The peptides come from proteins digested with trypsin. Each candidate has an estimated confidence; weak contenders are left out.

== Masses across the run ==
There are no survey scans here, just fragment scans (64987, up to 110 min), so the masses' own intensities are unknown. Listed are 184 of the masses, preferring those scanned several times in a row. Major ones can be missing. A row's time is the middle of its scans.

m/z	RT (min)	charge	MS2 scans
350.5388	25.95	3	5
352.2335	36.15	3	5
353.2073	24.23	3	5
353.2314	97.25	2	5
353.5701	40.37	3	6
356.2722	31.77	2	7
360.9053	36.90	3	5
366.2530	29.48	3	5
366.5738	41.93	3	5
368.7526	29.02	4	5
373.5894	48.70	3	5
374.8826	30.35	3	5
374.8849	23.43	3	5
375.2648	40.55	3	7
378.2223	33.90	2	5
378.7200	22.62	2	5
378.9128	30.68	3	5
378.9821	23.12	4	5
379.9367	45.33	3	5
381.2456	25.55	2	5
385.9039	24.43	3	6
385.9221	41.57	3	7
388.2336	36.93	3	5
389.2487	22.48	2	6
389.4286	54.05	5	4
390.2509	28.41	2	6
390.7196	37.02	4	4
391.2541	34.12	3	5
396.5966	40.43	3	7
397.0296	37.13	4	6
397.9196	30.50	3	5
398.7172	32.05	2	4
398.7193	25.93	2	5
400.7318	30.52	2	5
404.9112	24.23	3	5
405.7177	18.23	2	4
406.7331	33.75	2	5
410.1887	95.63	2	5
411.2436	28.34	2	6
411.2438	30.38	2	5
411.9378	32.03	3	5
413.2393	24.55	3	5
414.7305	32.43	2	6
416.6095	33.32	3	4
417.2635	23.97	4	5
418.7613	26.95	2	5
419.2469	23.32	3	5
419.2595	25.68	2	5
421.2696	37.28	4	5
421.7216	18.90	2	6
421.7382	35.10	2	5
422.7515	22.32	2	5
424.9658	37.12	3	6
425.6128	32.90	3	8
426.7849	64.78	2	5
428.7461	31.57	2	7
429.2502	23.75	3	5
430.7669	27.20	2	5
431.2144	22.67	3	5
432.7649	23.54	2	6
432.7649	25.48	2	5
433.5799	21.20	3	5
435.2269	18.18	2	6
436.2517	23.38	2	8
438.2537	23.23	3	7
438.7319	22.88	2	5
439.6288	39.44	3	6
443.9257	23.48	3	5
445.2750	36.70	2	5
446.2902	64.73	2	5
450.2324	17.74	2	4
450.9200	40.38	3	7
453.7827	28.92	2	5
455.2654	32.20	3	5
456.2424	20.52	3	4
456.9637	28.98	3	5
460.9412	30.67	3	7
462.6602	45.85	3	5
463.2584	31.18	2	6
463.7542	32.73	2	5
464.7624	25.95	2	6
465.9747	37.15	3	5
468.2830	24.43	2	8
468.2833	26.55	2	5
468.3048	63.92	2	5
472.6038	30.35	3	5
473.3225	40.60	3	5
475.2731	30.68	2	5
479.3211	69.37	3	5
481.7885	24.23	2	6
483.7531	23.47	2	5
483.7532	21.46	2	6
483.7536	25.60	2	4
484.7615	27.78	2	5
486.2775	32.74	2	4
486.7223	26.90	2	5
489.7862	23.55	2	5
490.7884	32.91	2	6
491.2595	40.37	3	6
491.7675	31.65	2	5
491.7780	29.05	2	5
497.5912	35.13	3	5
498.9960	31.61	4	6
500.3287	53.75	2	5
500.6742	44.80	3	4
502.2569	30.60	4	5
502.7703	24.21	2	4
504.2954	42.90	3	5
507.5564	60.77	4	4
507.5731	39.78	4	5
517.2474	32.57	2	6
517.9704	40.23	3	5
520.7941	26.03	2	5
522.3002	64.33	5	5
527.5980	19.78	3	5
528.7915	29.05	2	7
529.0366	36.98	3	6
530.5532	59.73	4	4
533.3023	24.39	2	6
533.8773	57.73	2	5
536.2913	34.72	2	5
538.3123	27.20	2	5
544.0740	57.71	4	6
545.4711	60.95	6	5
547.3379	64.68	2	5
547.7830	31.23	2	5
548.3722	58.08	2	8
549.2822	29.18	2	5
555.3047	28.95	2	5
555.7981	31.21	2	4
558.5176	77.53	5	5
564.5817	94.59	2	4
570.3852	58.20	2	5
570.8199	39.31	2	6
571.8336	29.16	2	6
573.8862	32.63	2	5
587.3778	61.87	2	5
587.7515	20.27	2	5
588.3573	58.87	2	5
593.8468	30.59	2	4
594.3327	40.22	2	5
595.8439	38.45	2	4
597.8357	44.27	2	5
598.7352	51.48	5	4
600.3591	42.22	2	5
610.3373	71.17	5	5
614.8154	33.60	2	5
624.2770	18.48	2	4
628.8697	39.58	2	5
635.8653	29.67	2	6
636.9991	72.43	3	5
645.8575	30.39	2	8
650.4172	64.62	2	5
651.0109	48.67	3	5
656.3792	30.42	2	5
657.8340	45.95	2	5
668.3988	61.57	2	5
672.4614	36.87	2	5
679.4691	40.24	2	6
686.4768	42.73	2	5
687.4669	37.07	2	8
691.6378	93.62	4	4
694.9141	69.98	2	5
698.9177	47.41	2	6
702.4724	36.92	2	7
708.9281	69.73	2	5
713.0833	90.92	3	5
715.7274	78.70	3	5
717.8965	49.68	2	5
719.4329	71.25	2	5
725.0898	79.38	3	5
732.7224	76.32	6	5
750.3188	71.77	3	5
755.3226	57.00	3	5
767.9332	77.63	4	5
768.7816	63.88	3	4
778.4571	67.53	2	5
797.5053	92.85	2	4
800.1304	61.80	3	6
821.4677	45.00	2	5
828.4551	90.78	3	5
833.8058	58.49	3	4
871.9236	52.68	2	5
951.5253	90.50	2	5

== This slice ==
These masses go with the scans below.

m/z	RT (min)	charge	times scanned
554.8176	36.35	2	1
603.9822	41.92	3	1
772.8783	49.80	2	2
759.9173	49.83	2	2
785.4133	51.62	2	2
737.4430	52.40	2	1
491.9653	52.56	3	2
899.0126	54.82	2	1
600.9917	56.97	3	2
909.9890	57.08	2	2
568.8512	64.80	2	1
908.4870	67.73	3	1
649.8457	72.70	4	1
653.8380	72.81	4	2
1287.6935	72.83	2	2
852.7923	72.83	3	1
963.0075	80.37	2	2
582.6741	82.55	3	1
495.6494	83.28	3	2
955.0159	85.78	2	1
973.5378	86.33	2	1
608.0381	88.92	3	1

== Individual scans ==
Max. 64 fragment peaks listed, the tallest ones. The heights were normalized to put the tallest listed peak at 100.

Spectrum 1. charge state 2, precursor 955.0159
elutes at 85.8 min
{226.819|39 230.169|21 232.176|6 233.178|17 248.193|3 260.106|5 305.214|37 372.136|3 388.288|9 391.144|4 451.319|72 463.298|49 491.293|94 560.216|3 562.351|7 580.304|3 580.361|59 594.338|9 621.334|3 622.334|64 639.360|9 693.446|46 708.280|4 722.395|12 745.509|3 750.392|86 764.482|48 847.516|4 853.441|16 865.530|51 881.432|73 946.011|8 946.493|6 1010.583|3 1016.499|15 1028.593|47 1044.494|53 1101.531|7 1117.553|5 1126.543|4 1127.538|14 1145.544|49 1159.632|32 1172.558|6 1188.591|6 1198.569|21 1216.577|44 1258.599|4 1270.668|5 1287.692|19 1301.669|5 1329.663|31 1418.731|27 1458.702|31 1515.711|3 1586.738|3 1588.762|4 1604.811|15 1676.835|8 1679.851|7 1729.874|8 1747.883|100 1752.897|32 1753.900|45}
Fragment assignments:
b_1: 491.29
b_3: 750.39
b_4: 881.43
y_1: 451.32
b_2: 622.33
y_2: 580.36
b_5: 1044.49
y_5: 865.53
a_1: 463.30
b_6: 1145.54
y_4: 764.48
y_6: 1028.59
y_3: 693.45
b_7: 1216.58
cleaved tag: 305.21
y_7: 1159.63
b_9: 1458.70
b_8: 1329.66
y_9: 1418.73
b_7-H2O: 1198.57
y_8: 1287.69
a_4: 853.44
a_5: 1016.50
b_6-H2O: 1127.54
a_3: 722.40
a_2: 594.34
p-H2O²⁺: 946.01
y_2-H2O: 562.35
a_7: 1188.59
p-NH3²⁺: 946.49
internal MQ: 260.11
a_8: 1301.67
a_6: 1117.55
y_8-NH3: 1270.67
y_5-H2O: 847.52
internal MQM: 391.14
y_6-H2O: 1010.58
Sequences that fit: {"[TMTpro]-WMQMYTALEK[TMTpro]": "confident, 99%"}

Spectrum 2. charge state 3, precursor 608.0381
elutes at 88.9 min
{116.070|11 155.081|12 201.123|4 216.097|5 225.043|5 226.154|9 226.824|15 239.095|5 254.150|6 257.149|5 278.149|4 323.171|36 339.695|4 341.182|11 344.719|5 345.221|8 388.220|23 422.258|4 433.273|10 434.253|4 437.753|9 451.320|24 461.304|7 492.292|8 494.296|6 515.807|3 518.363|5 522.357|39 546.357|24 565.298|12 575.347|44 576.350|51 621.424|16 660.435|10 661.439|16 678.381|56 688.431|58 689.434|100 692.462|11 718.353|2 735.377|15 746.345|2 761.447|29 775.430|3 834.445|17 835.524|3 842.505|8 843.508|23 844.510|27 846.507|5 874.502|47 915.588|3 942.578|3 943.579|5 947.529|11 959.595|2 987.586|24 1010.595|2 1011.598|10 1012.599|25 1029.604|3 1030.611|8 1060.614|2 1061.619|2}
Fragment assignments: nothing assigned
Sequences that fit: unknown

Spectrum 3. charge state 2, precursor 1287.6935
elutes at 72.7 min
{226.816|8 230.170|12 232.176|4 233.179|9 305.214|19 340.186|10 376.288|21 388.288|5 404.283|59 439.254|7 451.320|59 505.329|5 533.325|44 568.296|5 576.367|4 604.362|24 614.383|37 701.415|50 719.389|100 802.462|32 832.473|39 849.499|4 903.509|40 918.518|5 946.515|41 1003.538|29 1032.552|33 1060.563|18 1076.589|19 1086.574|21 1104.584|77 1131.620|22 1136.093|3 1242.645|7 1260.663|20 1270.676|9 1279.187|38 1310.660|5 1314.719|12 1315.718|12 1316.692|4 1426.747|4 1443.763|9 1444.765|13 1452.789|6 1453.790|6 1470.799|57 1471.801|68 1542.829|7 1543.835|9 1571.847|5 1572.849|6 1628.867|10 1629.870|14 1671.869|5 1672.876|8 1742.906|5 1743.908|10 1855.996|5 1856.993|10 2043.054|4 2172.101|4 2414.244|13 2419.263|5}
Fragment assignments:
b_4: 719.39
b_8: 1104.58
y_10+i: 1471.80
b_1: 404.28
y_1: 451.32
y_10: 1470.80
y_3: 701.42
b_2: 533.33
b_6: 946.52
y_5: 903.51
b_5: 832.47
p-NH3²⁺: 1279.19
y_2: 614.38
y_6: 1032.55
y_4: 802.46
b_7: 1003.54
b_3: 604.36
y_7: 1131.62
b_8-H2O: 1086.57
a_1: 376.29
y_8: 1260.66
a_8: 1076.59
cleaved tag: 305.21
y_12+i: 1629.87
b_11+i: 1444.77
b_10+i: 1315.72
b_10: 1314.72
y_14+i: 1856.99
internal PIE: 340.19
y_12: 1628.87
y_13+i: 1743.91
b_11: 1443.76
b_12+i: 1543.84
b_13+i: 1672.88
b_12: 1542.83
internal PIEV: 439.25
y_8-H2O: 1242.65
y_11+i: 1572.85
y_10-H2O+i: 1453.79
y_10-H2O: 1452.79
y_14: 1856.00
y_13: 1742.91
a_2: 505.33
a_6: 918.52
y_11: 1571.85
internal PIEVE: 568.30
b_13: 1671.87
b_11-NH3: 1426.75
a_3: 576.37
Sequences that fit: {"[TMTpro]-VEADLNGTPIEVETTSYK[TMTpro]": "confident, 99%"}

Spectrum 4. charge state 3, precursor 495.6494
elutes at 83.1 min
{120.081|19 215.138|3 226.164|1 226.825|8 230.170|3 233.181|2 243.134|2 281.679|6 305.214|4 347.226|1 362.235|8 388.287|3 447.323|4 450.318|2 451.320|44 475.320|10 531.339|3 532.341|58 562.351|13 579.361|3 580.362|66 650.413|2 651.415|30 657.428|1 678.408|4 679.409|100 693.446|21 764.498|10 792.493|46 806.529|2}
Fragment assignments:
b_4: 679.41
y_2: 580.36
b_3: 532.34
b_5: 792.49
y_1: 451.32
a_4: 651.42
y_3: 693.45
immonium F: 120.08
y_7²⁺: 562.35
b_2: 475.32
a_5: 764.50
b_1: 362.24
y_2-H2O²⁺: 281.68
cleaved tag: 305.21
a_2: 447.32
internal IE-CO: 215.14
internal IE: 243.13
y_4: 806.53
y_3²⁺: 347.23
y_1²⁺: 226.16
Sequences that fit: {"[TMTpro]-GIGFLIEK[TMTpro]": "confident, 99%"}

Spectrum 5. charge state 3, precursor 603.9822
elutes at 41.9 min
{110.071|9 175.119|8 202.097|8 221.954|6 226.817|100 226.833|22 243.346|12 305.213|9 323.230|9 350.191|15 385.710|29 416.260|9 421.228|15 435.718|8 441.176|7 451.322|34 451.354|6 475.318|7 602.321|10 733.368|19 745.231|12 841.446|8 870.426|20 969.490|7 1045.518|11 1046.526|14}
Fragment assignments:
b_4²⁺: 385.71
y_8: 870.43
y_7: 733.37
b_5²⁺: 421.23
b_3²⁺: 350.19
y_6: 602.32
immonium H: 110.07
cleaved tag: 305.21
y_4: 416.26
y_8²⁺: 435.72
y_1: 175.12
b_5: 841.45
y_9: 969.49
Sequences that fit: {"[TMTpro]-HEQAAVHMADGLAR": "confident, 99%"}

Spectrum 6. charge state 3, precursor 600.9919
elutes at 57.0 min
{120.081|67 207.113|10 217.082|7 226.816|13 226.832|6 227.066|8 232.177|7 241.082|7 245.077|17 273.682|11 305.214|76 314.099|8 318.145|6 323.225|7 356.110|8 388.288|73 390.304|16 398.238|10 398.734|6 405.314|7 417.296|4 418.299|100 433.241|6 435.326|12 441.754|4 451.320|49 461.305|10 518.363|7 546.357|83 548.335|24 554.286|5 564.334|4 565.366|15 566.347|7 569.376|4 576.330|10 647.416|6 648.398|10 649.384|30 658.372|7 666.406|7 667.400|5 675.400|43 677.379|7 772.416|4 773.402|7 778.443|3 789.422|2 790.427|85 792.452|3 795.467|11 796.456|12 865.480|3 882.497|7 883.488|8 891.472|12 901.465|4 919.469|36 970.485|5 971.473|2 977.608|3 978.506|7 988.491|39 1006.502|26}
Fragment assignments:
b_1: 418.30
b_4: 790.43
b_2: 546.36
cleaved tag: 305.21
immonium F: 120.08
y_1: 451.32
b_3: 675.40
b_6: 988.49
b_5: 919.47
y_3-NH3: 649.38
y_2-NH3: 548.34
internal ED: 245.08
a_1: 390.30
y_2: 565.37
a_5: 891.47
y_4-NH3: 796.46
y_4-H2O: 795.47
y_4-H2O²⁺: 398.24
y_3-H2O: 648.40
internal ED-H2O: 227.07
internal DES[Dehydrated]: 314.10
y_5: 882.50
y_3: 666.41
b_3-NH3: 658.37
internal ED-CO: 217.08
b_4-NH3: 773.40
a_2: 518.36
y_4-NH3²⁺: 398.73
internal S[Dehydrated]FT: 318.15
y_5-NH3²⁺: 433.24
b_6-H2O: 970.49
b_4-H2O: 772.42
b_5-H2O: 901.47
y_5²⁺: 441.75
y_5-NH3: 865.48
b_6-NH3: 971.47
Sequences that fit: {"[TMTpro]-LQEDES[Dehydrated]FTNK[TMTpro]": "unlikely, 35%", "[TMTpro]-LQEDESFT[Dehydrated]NK[TMTpro]": "unlikely, 25%"}
These differ only in where the modification sits.

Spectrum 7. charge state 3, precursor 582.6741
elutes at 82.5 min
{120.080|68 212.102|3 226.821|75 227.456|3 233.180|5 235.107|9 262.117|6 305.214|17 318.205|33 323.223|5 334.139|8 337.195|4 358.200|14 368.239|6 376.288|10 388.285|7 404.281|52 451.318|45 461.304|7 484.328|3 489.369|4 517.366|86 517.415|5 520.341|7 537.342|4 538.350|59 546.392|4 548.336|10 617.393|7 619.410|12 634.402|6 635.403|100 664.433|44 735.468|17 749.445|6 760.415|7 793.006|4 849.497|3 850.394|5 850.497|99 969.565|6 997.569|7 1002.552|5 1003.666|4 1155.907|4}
Fragment assignments:
y_3: 635.40
b_5: 850.50
b_2: 517.37
immonium F: 120.08
y_2: 538.35
b_1: 404.28
y_1: 451.32
b_3: 664.43
y_3²⁺: 318.21
b_4: 735.47
cleaved tag: 305.21
a_1: 376.29
internal FAD: 334.14
y_3-H2O: 617.39
b_6: 997.57
y_2-H2O: 520.34
a_6: 969.57
internal FN: 262.12
y_4: 749.45
a_2: 489.37
internal NP: 212.10
Sequences that fit: {"[TMTpro]-VIFADFNPSK[TMTpro]": "confident, 99%"}

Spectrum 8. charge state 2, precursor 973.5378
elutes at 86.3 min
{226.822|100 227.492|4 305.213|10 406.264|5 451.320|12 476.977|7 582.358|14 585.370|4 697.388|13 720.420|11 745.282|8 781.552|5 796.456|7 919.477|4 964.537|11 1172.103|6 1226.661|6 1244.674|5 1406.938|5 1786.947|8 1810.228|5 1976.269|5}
Fragment assignments:
y_2: 582.36
y_3: 697.39
y_1: 451.32
b_6: 964.54
b_4: 720.42
cleaved tag: 305.21
y_4: 796.46
y_7: 1226.66
b_1: 406.26
Sequences that fit: {"[TMTpro]-TLSNPFWVDMK[TMTpro]": "confident, 99%"}

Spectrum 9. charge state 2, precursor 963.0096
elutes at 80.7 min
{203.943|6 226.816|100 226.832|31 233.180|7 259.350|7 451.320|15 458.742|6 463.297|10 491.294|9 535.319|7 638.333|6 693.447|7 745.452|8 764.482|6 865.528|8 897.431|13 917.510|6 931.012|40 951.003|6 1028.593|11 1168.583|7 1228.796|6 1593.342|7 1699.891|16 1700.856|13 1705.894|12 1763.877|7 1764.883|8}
Against scan 1, this peptide measures about 15.99 Da heavier. Recurring here: that scan's b_1, y_1, y_3, y_4, y_5 and y_6. Moved by the same mass: that scan's b_2 to 638.33, b_4 to 897.43.
Fragment assignments:
p-CH4SO²⁺: 931.01
y_1: 451.32
b_4: 897.43
y_6: 1028.59
a_1: 463.30
b_1: 491.29
y_5: 865.53
b_7-CH4SO: 1168.58
y_3: 693.45
y_4: 764.48
b_2: 638.33
Sequences that fit: {"[TMTpro]-WM[Oxidation]QMYTALEK[TMTpro]": "probable, 95%"}

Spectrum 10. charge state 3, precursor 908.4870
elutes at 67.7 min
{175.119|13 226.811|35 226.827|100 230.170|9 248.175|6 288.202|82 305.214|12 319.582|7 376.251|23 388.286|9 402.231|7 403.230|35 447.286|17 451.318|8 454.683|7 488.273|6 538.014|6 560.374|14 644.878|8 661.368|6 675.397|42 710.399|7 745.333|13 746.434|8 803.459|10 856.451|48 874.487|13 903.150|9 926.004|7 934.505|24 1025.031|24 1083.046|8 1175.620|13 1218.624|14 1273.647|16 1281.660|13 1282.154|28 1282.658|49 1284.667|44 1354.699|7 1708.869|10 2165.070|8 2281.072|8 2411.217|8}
Fragment assignments:
y_2: 288.20
y_7: 856.45
b_4: 675.40
y_3: 403.23
b_13²⁺: 934.51
y_16²⁺: 1025.03
b_1: 376.25
b_2: 447.29
b_18²⁺: 1218.62
b_3: 560.37
b_7: 874.49
y_1: 175.12
b_10: 1175.62
cleaved tag: 305.21
b_6: 803.46
b_5: 746.43
y_8²⁺: 644.88
y_9²⁺: 710.40
Sequences that fit: {"[TMTpro]-AALDAGATEAEMK[TMTpro]PIQDDIR": "confident, 99%"}

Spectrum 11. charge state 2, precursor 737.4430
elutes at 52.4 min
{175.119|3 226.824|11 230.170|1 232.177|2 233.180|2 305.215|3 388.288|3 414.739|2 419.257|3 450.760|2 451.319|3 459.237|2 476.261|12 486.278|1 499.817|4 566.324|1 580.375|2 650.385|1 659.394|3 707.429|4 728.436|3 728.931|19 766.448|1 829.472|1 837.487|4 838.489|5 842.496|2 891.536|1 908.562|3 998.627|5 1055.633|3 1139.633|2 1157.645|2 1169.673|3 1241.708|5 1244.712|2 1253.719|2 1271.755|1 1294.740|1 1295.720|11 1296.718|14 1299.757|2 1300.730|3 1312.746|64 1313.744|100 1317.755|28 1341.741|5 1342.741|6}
Fragment assignments:
p-NH3²⁺: 728.93
y_4: 476.26
b_3: 998.63
b_1: 419.26
y_1: 175.12
y_6: 1055.63
cleaved tag: 305.22
p-H2O²⁺: 728.44
y_5: 908.56
b_6: 1299.76
y_4-NH3: 459.24
b_6²⁺: 650.39
y_5-NH3: 891.54
b_2: 566.32
Sequences that fit: {"[TMTpro]-NFK[TMTpro]PGFR": "probable, 95%"}

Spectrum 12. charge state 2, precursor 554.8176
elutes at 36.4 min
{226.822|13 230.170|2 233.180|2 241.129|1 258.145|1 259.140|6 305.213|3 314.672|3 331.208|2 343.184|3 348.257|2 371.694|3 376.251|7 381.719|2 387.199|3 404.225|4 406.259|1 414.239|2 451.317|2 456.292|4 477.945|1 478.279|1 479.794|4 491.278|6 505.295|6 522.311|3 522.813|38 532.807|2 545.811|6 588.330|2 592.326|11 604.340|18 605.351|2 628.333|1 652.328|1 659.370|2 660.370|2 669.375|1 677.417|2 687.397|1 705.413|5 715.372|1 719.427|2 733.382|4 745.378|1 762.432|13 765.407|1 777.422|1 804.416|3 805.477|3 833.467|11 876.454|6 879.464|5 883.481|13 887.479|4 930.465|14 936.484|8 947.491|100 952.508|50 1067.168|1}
Fragment assignments:
y_6: 604.34
b_5: 762.43
b_6: 833.47
b_3: 592.33
b_1: 376.25
p-H2O²⁺: 545.81
b_2: 505.30
y_2-NH3: 259.14
b_4: 705.41
y_4: 404.23
y_7: 733.38
cleaved tag: 305.21
a_6: 805.48
y_4-NH3: 387.20
a_4: 677.42
a_1: 348.26
y_7-H2O: 715.37
b_4-H2O: 687.40
internal SLG: 258.15
Sequences that fit: {"[TMTpro]-AESLGATR": "confident, 99%"}

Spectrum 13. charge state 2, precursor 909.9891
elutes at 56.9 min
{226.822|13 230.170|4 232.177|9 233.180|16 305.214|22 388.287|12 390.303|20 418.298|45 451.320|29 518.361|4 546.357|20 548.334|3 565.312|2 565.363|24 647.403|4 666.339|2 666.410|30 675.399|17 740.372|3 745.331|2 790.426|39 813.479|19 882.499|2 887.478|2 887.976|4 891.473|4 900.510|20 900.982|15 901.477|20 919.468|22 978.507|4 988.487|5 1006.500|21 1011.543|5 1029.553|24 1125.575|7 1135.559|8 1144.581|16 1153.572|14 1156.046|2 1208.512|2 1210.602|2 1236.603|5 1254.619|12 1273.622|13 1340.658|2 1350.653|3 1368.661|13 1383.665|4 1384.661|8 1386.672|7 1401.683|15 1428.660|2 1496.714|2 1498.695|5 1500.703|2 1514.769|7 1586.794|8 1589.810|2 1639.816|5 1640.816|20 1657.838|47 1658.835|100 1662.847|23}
Fragment assignments:
b_1: 418.30
b_4: 790.43
y_3: 666.41
y_1: 451.32
y_2: 565.36
y_6: 1029.55
cleaved tag: 305.21
b_5: 919.47
b_6: 1006.50
a_1: 390.30
p-NH3²⁺: 901.48
y_5: 900.51
b_2: 546.36
y_4: 813.48
b_3: 675.40
y_7: 1144.58
p-H2O²⁺: 900.98
y_9: 1401.68
b_7: 1153.57
y_8: 1273.62
b_9: 1368.66
b_8: 1254.62
y_9-NH3: 1384.66
b_7-H2O: 1135.56
a_7: 1125.58
b_8-H2O: 1236.60
y_6-H2O: 1011.54
b_6-H2O: 988.49
y_9-H2O: 1383.67
a_5: 891.47
a_6: 978.51
a_2: 518.36
a_3: 647.40
b_9-H2O: 1350.65
y_2-NH3: 548.33
y_5-H2O: 882.50
a_9: 1340.66
Sequences that fit: {"[TMTpro]-LQEDESFTNK[TMTpro]": "confident, 99%"}

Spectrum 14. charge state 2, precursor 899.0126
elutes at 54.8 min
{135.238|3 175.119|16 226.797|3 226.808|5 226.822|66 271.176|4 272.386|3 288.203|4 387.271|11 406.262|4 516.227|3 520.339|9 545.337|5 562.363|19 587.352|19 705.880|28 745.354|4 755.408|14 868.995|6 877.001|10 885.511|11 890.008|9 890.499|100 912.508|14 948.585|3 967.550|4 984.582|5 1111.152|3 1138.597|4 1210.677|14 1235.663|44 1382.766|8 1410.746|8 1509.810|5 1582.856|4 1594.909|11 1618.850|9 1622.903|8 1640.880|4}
Fragment assignments:
p-NH3²⁺: 890.50
y_11: 1235.66
b_10²⁺: 705.88
b_2: 562.36
y_5: 587.35
y_1: 175.12
b_8: 1210.68
b_11²⁺: 755.41
y_8: 912.51
b_5: 885.51
y_3: 387.27
a_12: 1594.91
p-H2O²⁺: 890.01
a_10: 1382.77
b_10: 1410.75
b_12: 1622.90
b_11: 1509.81
b_2-NH3: 545.34
b_6: 984.58
y_2: 288.20
y_10: 1138.60
b_6-NH3: 967.55
b_1: 406.26
y_2-NH3: 271.18
Sequences that fit: {"[TMTpro]-TRPPEVPEAEVLR": "confident, 99%"}

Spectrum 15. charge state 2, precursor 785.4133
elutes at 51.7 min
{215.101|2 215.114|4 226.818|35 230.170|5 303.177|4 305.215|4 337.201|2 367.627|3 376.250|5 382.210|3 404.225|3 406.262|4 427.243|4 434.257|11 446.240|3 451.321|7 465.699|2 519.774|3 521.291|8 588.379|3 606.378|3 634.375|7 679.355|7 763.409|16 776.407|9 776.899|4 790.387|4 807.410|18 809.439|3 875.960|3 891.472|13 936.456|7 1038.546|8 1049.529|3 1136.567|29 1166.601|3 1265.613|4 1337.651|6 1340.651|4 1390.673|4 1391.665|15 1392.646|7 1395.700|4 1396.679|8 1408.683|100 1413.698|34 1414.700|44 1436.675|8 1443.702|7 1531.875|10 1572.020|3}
Fragment assignments:
y_10: 1136.57
y_7: 807.41
b_4: 763.41
b_5: 891.47
b_1: 434.26
p-H2O²⁺: 776.41
b_2: 521.29
b_6: 1038.55
y_6: 679.36
y_8: 936.46
b_3: 634.38
y_2-NH3: 215.11
y_7-NH3: 790.39
a_1: 406.26
cleaved tag: 305.22
b_10: 1395.70
y_3: 303.18
p-NH3²⁺: 776.90
b_7: 1166.60
a_3: 606.38
y_9: 1049.53
y_4: 404.23
Sequences that fit: {"[TMTpro]-ESIEQFQTAGR": "confident, 99%"}

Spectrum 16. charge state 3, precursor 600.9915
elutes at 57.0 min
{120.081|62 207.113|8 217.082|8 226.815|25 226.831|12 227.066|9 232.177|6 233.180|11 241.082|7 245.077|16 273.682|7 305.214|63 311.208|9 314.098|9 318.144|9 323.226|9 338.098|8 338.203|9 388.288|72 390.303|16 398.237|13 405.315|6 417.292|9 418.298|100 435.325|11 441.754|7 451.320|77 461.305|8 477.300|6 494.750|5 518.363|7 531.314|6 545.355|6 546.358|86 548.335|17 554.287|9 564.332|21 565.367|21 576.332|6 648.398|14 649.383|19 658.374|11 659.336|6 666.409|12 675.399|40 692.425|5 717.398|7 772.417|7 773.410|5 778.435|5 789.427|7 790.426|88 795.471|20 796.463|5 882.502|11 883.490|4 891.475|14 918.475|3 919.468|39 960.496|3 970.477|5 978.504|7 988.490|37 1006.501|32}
Relative to scan 13, the neutral mass is about 18.01 Da lighter. Shared peaks include scan 13's b_1, b_2, b_3, b_4, b_5, y_1, y_2 and y_3. Shifted by that mass: that scan's b_6 to 988.49, y_5 to 882.50.
Fragment assignments:
b_1: 418.30
b_4: 790.43
b_2: 546.36
y_1: 451.32
cleaved tag: 305.21
immonium F: 120.08
b_3: 675.40
b_5: 919.47
b_6: 988.49
y_2: 565.37
y_4-H2O: 795.47
y_3-NH3: 649.38
y_2-NH3: 548.34
internal ED: 245.08
a_1: 390.30
a_5: 891.48
y_3-H2O: 648.40
y_4-H2O²⁺: 398.24
y_3: 666.41
b_3-NH3: 658.37
y_5: 882.50
internal ED-H2O: 227.07
internal S[Dehydrated]FT: 318.14
internal DES[Dehydrated]: 314.10
internal ED-CO: 217.08
y_5²⁺: 441.75
a_2: 518.36
b_4-H2O: 772.42
b_6-H2O: 970.48
a_6: 960.50
Sequences that fit: {"[TMTpro]-LQEDES[Dehydrated]FTNK[TMTpro]": "possible, 50%", "[TMTpro]-LQEDESFT[Dehydrated]NK[TMTpro]": "unlikely, 30%"}
These differ only in where the modification sits.

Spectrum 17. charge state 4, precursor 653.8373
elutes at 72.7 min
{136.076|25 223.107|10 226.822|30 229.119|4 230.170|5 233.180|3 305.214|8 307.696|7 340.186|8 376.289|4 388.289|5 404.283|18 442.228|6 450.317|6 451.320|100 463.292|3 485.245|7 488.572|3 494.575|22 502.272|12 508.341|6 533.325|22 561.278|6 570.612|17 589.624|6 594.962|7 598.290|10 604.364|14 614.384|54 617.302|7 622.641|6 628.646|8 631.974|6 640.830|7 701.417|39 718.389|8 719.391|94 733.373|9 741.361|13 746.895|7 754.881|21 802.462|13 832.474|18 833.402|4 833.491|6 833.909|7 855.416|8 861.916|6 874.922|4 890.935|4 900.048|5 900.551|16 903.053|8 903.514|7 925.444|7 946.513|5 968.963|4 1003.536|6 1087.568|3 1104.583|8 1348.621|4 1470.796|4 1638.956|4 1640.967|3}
Against scan 3, this peptide measures about 37.95 Da heavier. Recurring here: scan 3's b_6, b_7, b_8, y_1, y_2, y_3, y_4 and y_5.
Fragment assignments:
y_1: 451.32
b_4: 719.39
y_2: 614.38
y_3: 701.42
immonium Y: 136.08
b_2: 533.33
y_10²⁺: 754.88
b_1: 404.28
b_5: 832.47
b_3: 604.36
y_4: 802.46
cleaved tag: 305.21
b_8: 1104.58
y_2²⁺: 307.70
y_5: 903.51
y_12²⁺: 833.91
b_7: 1003.54
b_6: 946.51
y_13²⁺: 890.94
a_1: 376.29
internal DL: 229.12
b_8-NH3: 1087.57
Sequences that fit: {"[TMTpro]-VEADLNGTPIEVETTSYK[TMTpro] and a calcium ion in place of two protons (+37.947 Da), position not fixed by the fragments": "probable, 90%"}

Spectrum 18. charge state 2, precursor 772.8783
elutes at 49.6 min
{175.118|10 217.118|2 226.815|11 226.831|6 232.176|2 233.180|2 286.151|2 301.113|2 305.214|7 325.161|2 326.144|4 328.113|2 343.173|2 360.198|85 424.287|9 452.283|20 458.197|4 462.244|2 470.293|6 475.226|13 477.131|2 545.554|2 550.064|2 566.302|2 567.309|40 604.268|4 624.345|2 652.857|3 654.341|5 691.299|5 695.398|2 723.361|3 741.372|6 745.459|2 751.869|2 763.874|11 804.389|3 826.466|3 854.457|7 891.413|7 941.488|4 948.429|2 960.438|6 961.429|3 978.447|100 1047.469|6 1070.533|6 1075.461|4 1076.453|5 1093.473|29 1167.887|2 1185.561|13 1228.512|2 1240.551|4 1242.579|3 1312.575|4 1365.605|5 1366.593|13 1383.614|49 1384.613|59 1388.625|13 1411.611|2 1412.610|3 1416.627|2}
Fragment assignments:
y_9: 978.45
y_3: 360.20
b_2: 567.31
y_10: 1093.47
b_1: 452.28
b_8: 1185.56
y_4: 475.23
p-H2O²⁺: 763.87
y_1: 175.12
a_1: 424.29
cleaved tag: 305.21
y_8: 891.41
b_5: 854.46
b_4: 741.37
b_7: 1070.53
y_9-H2O: 960.44
y_6: 691.30
b_3: 654.34
y_10-NH3: 1076.45
b_6: 941.49
y_10-H2O: 1075.46
y_4-NH3: 458.20
y_5: 604.27
y_7: 804.39
a_5: 826.47
b_4-H2O: 723.36
y_9-NH3: 961.43
b_9: 1242.58
y_3-NH3: 343.17
y_2-NH3: 286.15
internal DGQ: 301.11
Sequences that fit: {"[TMTpro]-FN[Deamidated]SSLSEDGQR": "confident, 99%"}

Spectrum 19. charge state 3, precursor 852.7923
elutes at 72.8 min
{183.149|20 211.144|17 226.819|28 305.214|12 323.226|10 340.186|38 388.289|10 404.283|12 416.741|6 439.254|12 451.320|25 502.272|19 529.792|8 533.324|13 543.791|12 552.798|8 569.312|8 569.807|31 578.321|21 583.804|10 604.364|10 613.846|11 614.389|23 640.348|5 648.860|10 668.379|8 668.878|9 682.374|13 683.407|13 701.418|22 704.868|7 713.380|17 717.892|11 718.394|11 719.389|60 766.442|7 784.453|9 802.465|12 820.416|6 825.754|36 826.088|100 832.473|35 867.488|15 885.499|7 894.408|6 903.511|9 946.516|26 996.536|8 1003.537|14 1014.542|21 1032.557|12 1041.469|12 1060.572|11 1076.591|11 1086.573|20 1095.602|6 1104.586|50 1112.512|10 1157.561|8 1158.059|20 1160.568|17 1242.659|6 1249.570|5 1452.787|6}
Fragment assignments:
b_4: 719.39
b_8: 1104.59
b_5: 832.47
b_6: 946.52
y_1: 451.32
y_2: 614.39
y_3: 701.42
y_6-H2O: 1014.54
b_8-H2O: 1086.57
internal PI-CO: 183.15
internal PI: 211.14
b_7: 1003.54
b_2: 533.32
y_3-H2O: 683.41
b_1: 404.28
cleaved tag: 305.21
y_6: 1032.56
y_4: 802.47
y_10-H2O²⁺+i: 718.39
a_8: 1076.59
y_10-H2O²⁺: 717.89
b_3: 604.36
y_4-H2O: 784.45
y_5: 903.51
y_5-H2O: 885.50
y_8: 1242.66
y_10: 1452.79
Sequences that fit: {"[TMTpro]-VEADLNGTPIE[Dehydrated]VETTSYK[TMTpro]": "unlikely, 35%", "[TMTpro]-VEADLNGTPIEVE[Dehydrated]TTSYK[TMTpro]": "unlikely, 15%", "[TMTpro]-VEADLNGTPIEVETT[Dehydrated]SYK[TMTpro]": "unlikely, 15%", "[TMTpro]-VEADLNGTPIEVET[Dehydrated]TSYK[TMTpro]": "unlikely, 10%"}
These differ only in where the modification sits.

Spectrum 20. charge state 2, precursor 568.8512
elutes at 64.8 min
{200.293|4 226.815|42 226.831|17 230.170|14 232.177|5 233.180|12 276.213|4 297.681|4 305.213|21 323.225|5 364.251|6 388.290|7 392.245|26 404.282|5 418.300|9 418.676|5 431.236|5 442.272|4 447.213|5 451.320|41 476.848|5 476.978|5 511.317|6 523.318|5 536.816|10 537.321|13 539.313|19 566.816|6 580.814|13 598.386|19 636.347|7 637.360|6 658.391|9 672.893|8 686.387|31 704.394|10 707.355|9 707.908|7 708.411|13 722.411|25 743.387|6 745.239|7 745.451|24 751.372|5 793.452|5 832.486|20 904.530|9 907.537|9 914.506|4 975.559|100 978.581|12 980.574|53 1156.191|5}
Fragment assignments: nothing assigned
Sequences that fit: not identified

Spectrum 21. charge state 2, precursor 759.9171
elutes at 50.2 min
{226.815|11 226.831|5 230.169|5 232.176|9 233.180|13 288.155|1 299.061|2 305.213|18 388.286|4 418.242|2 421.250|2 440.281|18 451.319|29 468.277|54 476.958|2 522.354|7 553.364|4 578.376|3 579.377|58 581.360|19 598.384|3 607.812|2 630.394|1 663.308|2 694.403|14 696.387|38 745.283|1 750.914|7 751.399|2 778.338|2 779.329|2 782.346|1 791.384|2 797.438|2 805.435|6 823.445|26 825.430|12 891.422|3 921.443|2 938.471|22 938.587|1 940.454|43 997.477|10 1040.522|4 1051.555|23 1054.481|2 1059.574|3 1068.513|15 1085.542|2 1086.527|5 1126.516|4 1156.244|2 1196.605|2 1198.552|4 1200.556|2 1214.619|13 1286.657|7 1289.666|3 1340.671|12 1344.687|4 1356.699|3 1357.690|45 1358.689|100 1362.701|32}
Fragment assignments:
y_3: 579.38
b_1: 468.28
b_5: 940.45
b_3: 696.39
y_1: 451.32
y_5: 823.45
y_7: 1051.56
y_6: 938.47
b_2: 581.36
cleaved tag: 305.21
a_1: 440.28
b_7: 1068.51
y_4: 694.40
b_4: 825.43
b_6: 997.48
y_2: 522.35
p-H2O²⁺: 750.91
y_5-H2O: 805.44
a_7: 1040.52
a_2: 553.36
a_4: 797.44
p-NH3²⁺: 751.40
y_6-NH3: 921.44
Sequences that fit: {"[TMTpro]-YIDEDGAK[TMTpro]": "confident, 99%"}

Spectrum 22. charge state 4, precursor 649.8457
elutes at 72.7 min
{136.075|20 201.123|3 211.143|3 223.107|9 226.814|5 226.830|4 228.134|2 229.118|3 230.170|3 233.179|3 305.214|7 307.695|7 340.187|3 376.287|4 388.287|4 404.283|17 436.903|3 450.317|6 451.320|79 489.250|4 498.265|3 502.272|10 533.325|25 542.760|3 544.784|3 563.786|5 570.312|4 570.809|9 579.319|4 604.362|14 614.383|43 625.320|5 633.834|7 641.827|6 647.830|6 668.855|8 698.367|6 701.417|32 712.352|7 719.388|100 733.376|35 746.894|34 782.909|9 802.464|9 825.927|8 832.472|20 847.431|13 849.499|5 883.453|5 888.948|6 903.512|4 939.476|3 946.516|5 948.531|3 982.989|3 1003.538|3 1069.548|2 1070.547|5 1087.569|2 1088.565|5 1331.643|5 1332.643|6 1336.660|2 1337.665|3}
Relative to scan 3, the neutral mass is about 21.98 Da heavier. Recurring here: that scan's b_5, b_6, b_7, y_1, y_2, y_3, y_4 and y_5.
Fragment assignments:
b_4: 719.39
y_1: 451.32
y_2: 614.38
y_10²⁺: 746.89
y_3: 701.42
b_2: 533.33
b_5: 832.47
immonium Y: 136.08
b_1: 404.28
b_3: 604.36
y_4: 802.46
y_12²⁺: 825.93
y_2²⁺: 307.70
cleaved tag: 305.21
y_8²⁺: 641.83
y_9²⁺: 698.37
b_6: 946.52
y_5: 903.51
a_1: 376.29
internal DL-CO: 201.12
b_7: 1003.54
internal PI: 211.14
internal DL: 229.12
internal LN: 228.13
Sequences that fit: {"[TMTpro]-VEADLNGTPIEVETTSYK[TMTpro] plus a sodium ion in place of a proton (+21.982 Da), site not determined": "probable, 90%"}

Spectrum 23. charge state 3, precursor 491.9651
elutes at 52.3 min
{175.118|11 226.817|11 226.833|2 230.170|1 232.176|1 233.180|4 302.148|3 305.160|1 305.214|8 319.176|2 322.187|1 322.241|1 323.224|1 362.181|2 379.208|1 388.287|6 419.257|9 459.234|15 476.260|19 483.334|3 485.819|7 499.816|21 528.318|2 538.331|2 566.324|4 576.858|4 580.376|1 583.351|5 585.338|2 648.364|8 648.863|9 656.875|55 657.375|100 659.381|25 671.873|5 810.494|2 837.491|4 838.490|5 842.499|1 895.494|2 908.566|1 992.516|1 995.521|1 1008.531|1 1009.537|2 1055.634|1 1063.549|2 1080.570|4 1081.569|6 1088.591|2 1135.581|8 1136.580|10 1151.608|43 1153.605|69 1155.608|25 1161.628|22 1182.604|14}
Same neutral mass as scan 11, at another charge and at about the same time. Recurring here: that scan's b_1, b_2, y_1, y_4, y_5 and y_6.
Fragment assignments:
b_3²⁺: 499.82
y_4: 476.26
y_4-NH3: 459.23
y_1: 175.12
b_1: 419.26
cleaved tag: 305.21
b_2: 566.32
b_5²⁺: 576.86
y_6²⁺: 528.32
a_2: 538.33
y_3-NH3: 362.18
y_2-NH3: 305.16
y_5: 908.57
y_6: 1055.63
y_2: 322.19
y_3: 379.21
Sequences that fit: {"[TMTpro]-NFK[TMTpro]PGFR": "confident, 99%"}

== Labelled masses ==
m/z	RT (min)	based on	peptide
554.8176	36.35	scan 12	[TMTpro]-AESLGATR
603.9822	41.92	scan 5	[TMTpro]-HEQAAVHMADGLAR
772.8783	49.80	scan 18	[TMTpro]-FN[Deamidated]SSLSEDGQR
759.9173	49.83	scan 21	[TMTpro]-YIDEDGAK[TMTpro]
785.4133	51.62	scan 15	[TMTpro]-ESIEQFQTAGR
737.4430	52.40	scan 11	[TMTpro]-NFK[TMTpro]PGFR
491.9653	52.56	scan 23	[TMTpro]-NFK[TMTpro]PGFR
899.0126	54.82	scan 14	[TMTpro]-TRPPEVPEAEVLR
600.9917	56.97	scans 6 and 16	[TMTpro]-LQEDES[Dehydrated]FTNK[TMTpro] (site uncertain)
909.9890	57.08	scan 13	[TMTpro]-LQEDESFTNK[TMTpro]
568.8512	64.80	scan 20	unknown
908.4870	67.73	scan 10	[TMTpro]-AALDAGATEAEMK[TMTpro]PIQDDIR
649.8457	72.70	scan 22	[TMTpro]-VEADLNGTPIEVETTSYK[TMTpro] with a sodium ion in place of a proton (+21.982 Da); the site is not settled
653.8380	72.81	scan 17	[TMTpro]-VEADLNGTPIEVETTSYK[TMTpro] and a calcium ion in place of two protons (+37.947 Da), position not fixed by the fragments
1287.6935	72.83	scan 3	[TMTpro]-VEADLNGTPIEVETTSYK[TMTpro]
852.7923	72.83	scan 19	[TMTpro]-VEADLNGTPIE[Dehydrated]VETTSYK[TMTpro] (only a guess)
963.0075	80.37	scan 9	[TMTpro]-WM[Oxidation]QMYTALEK[TMTpro]
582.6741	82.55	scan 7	[TMTpro]-VIFADFNPSK[TMTpro]
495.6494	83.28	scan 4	[TMTpro]-GIGFLIEK[TMTpro]
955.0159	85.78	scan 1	[TMTpro]-WMQMYTALEK[TMTpro]
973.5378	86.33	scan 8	[TMTpro]-TLSNPFWVDMK[TMTpro]
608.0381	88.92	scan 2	unknown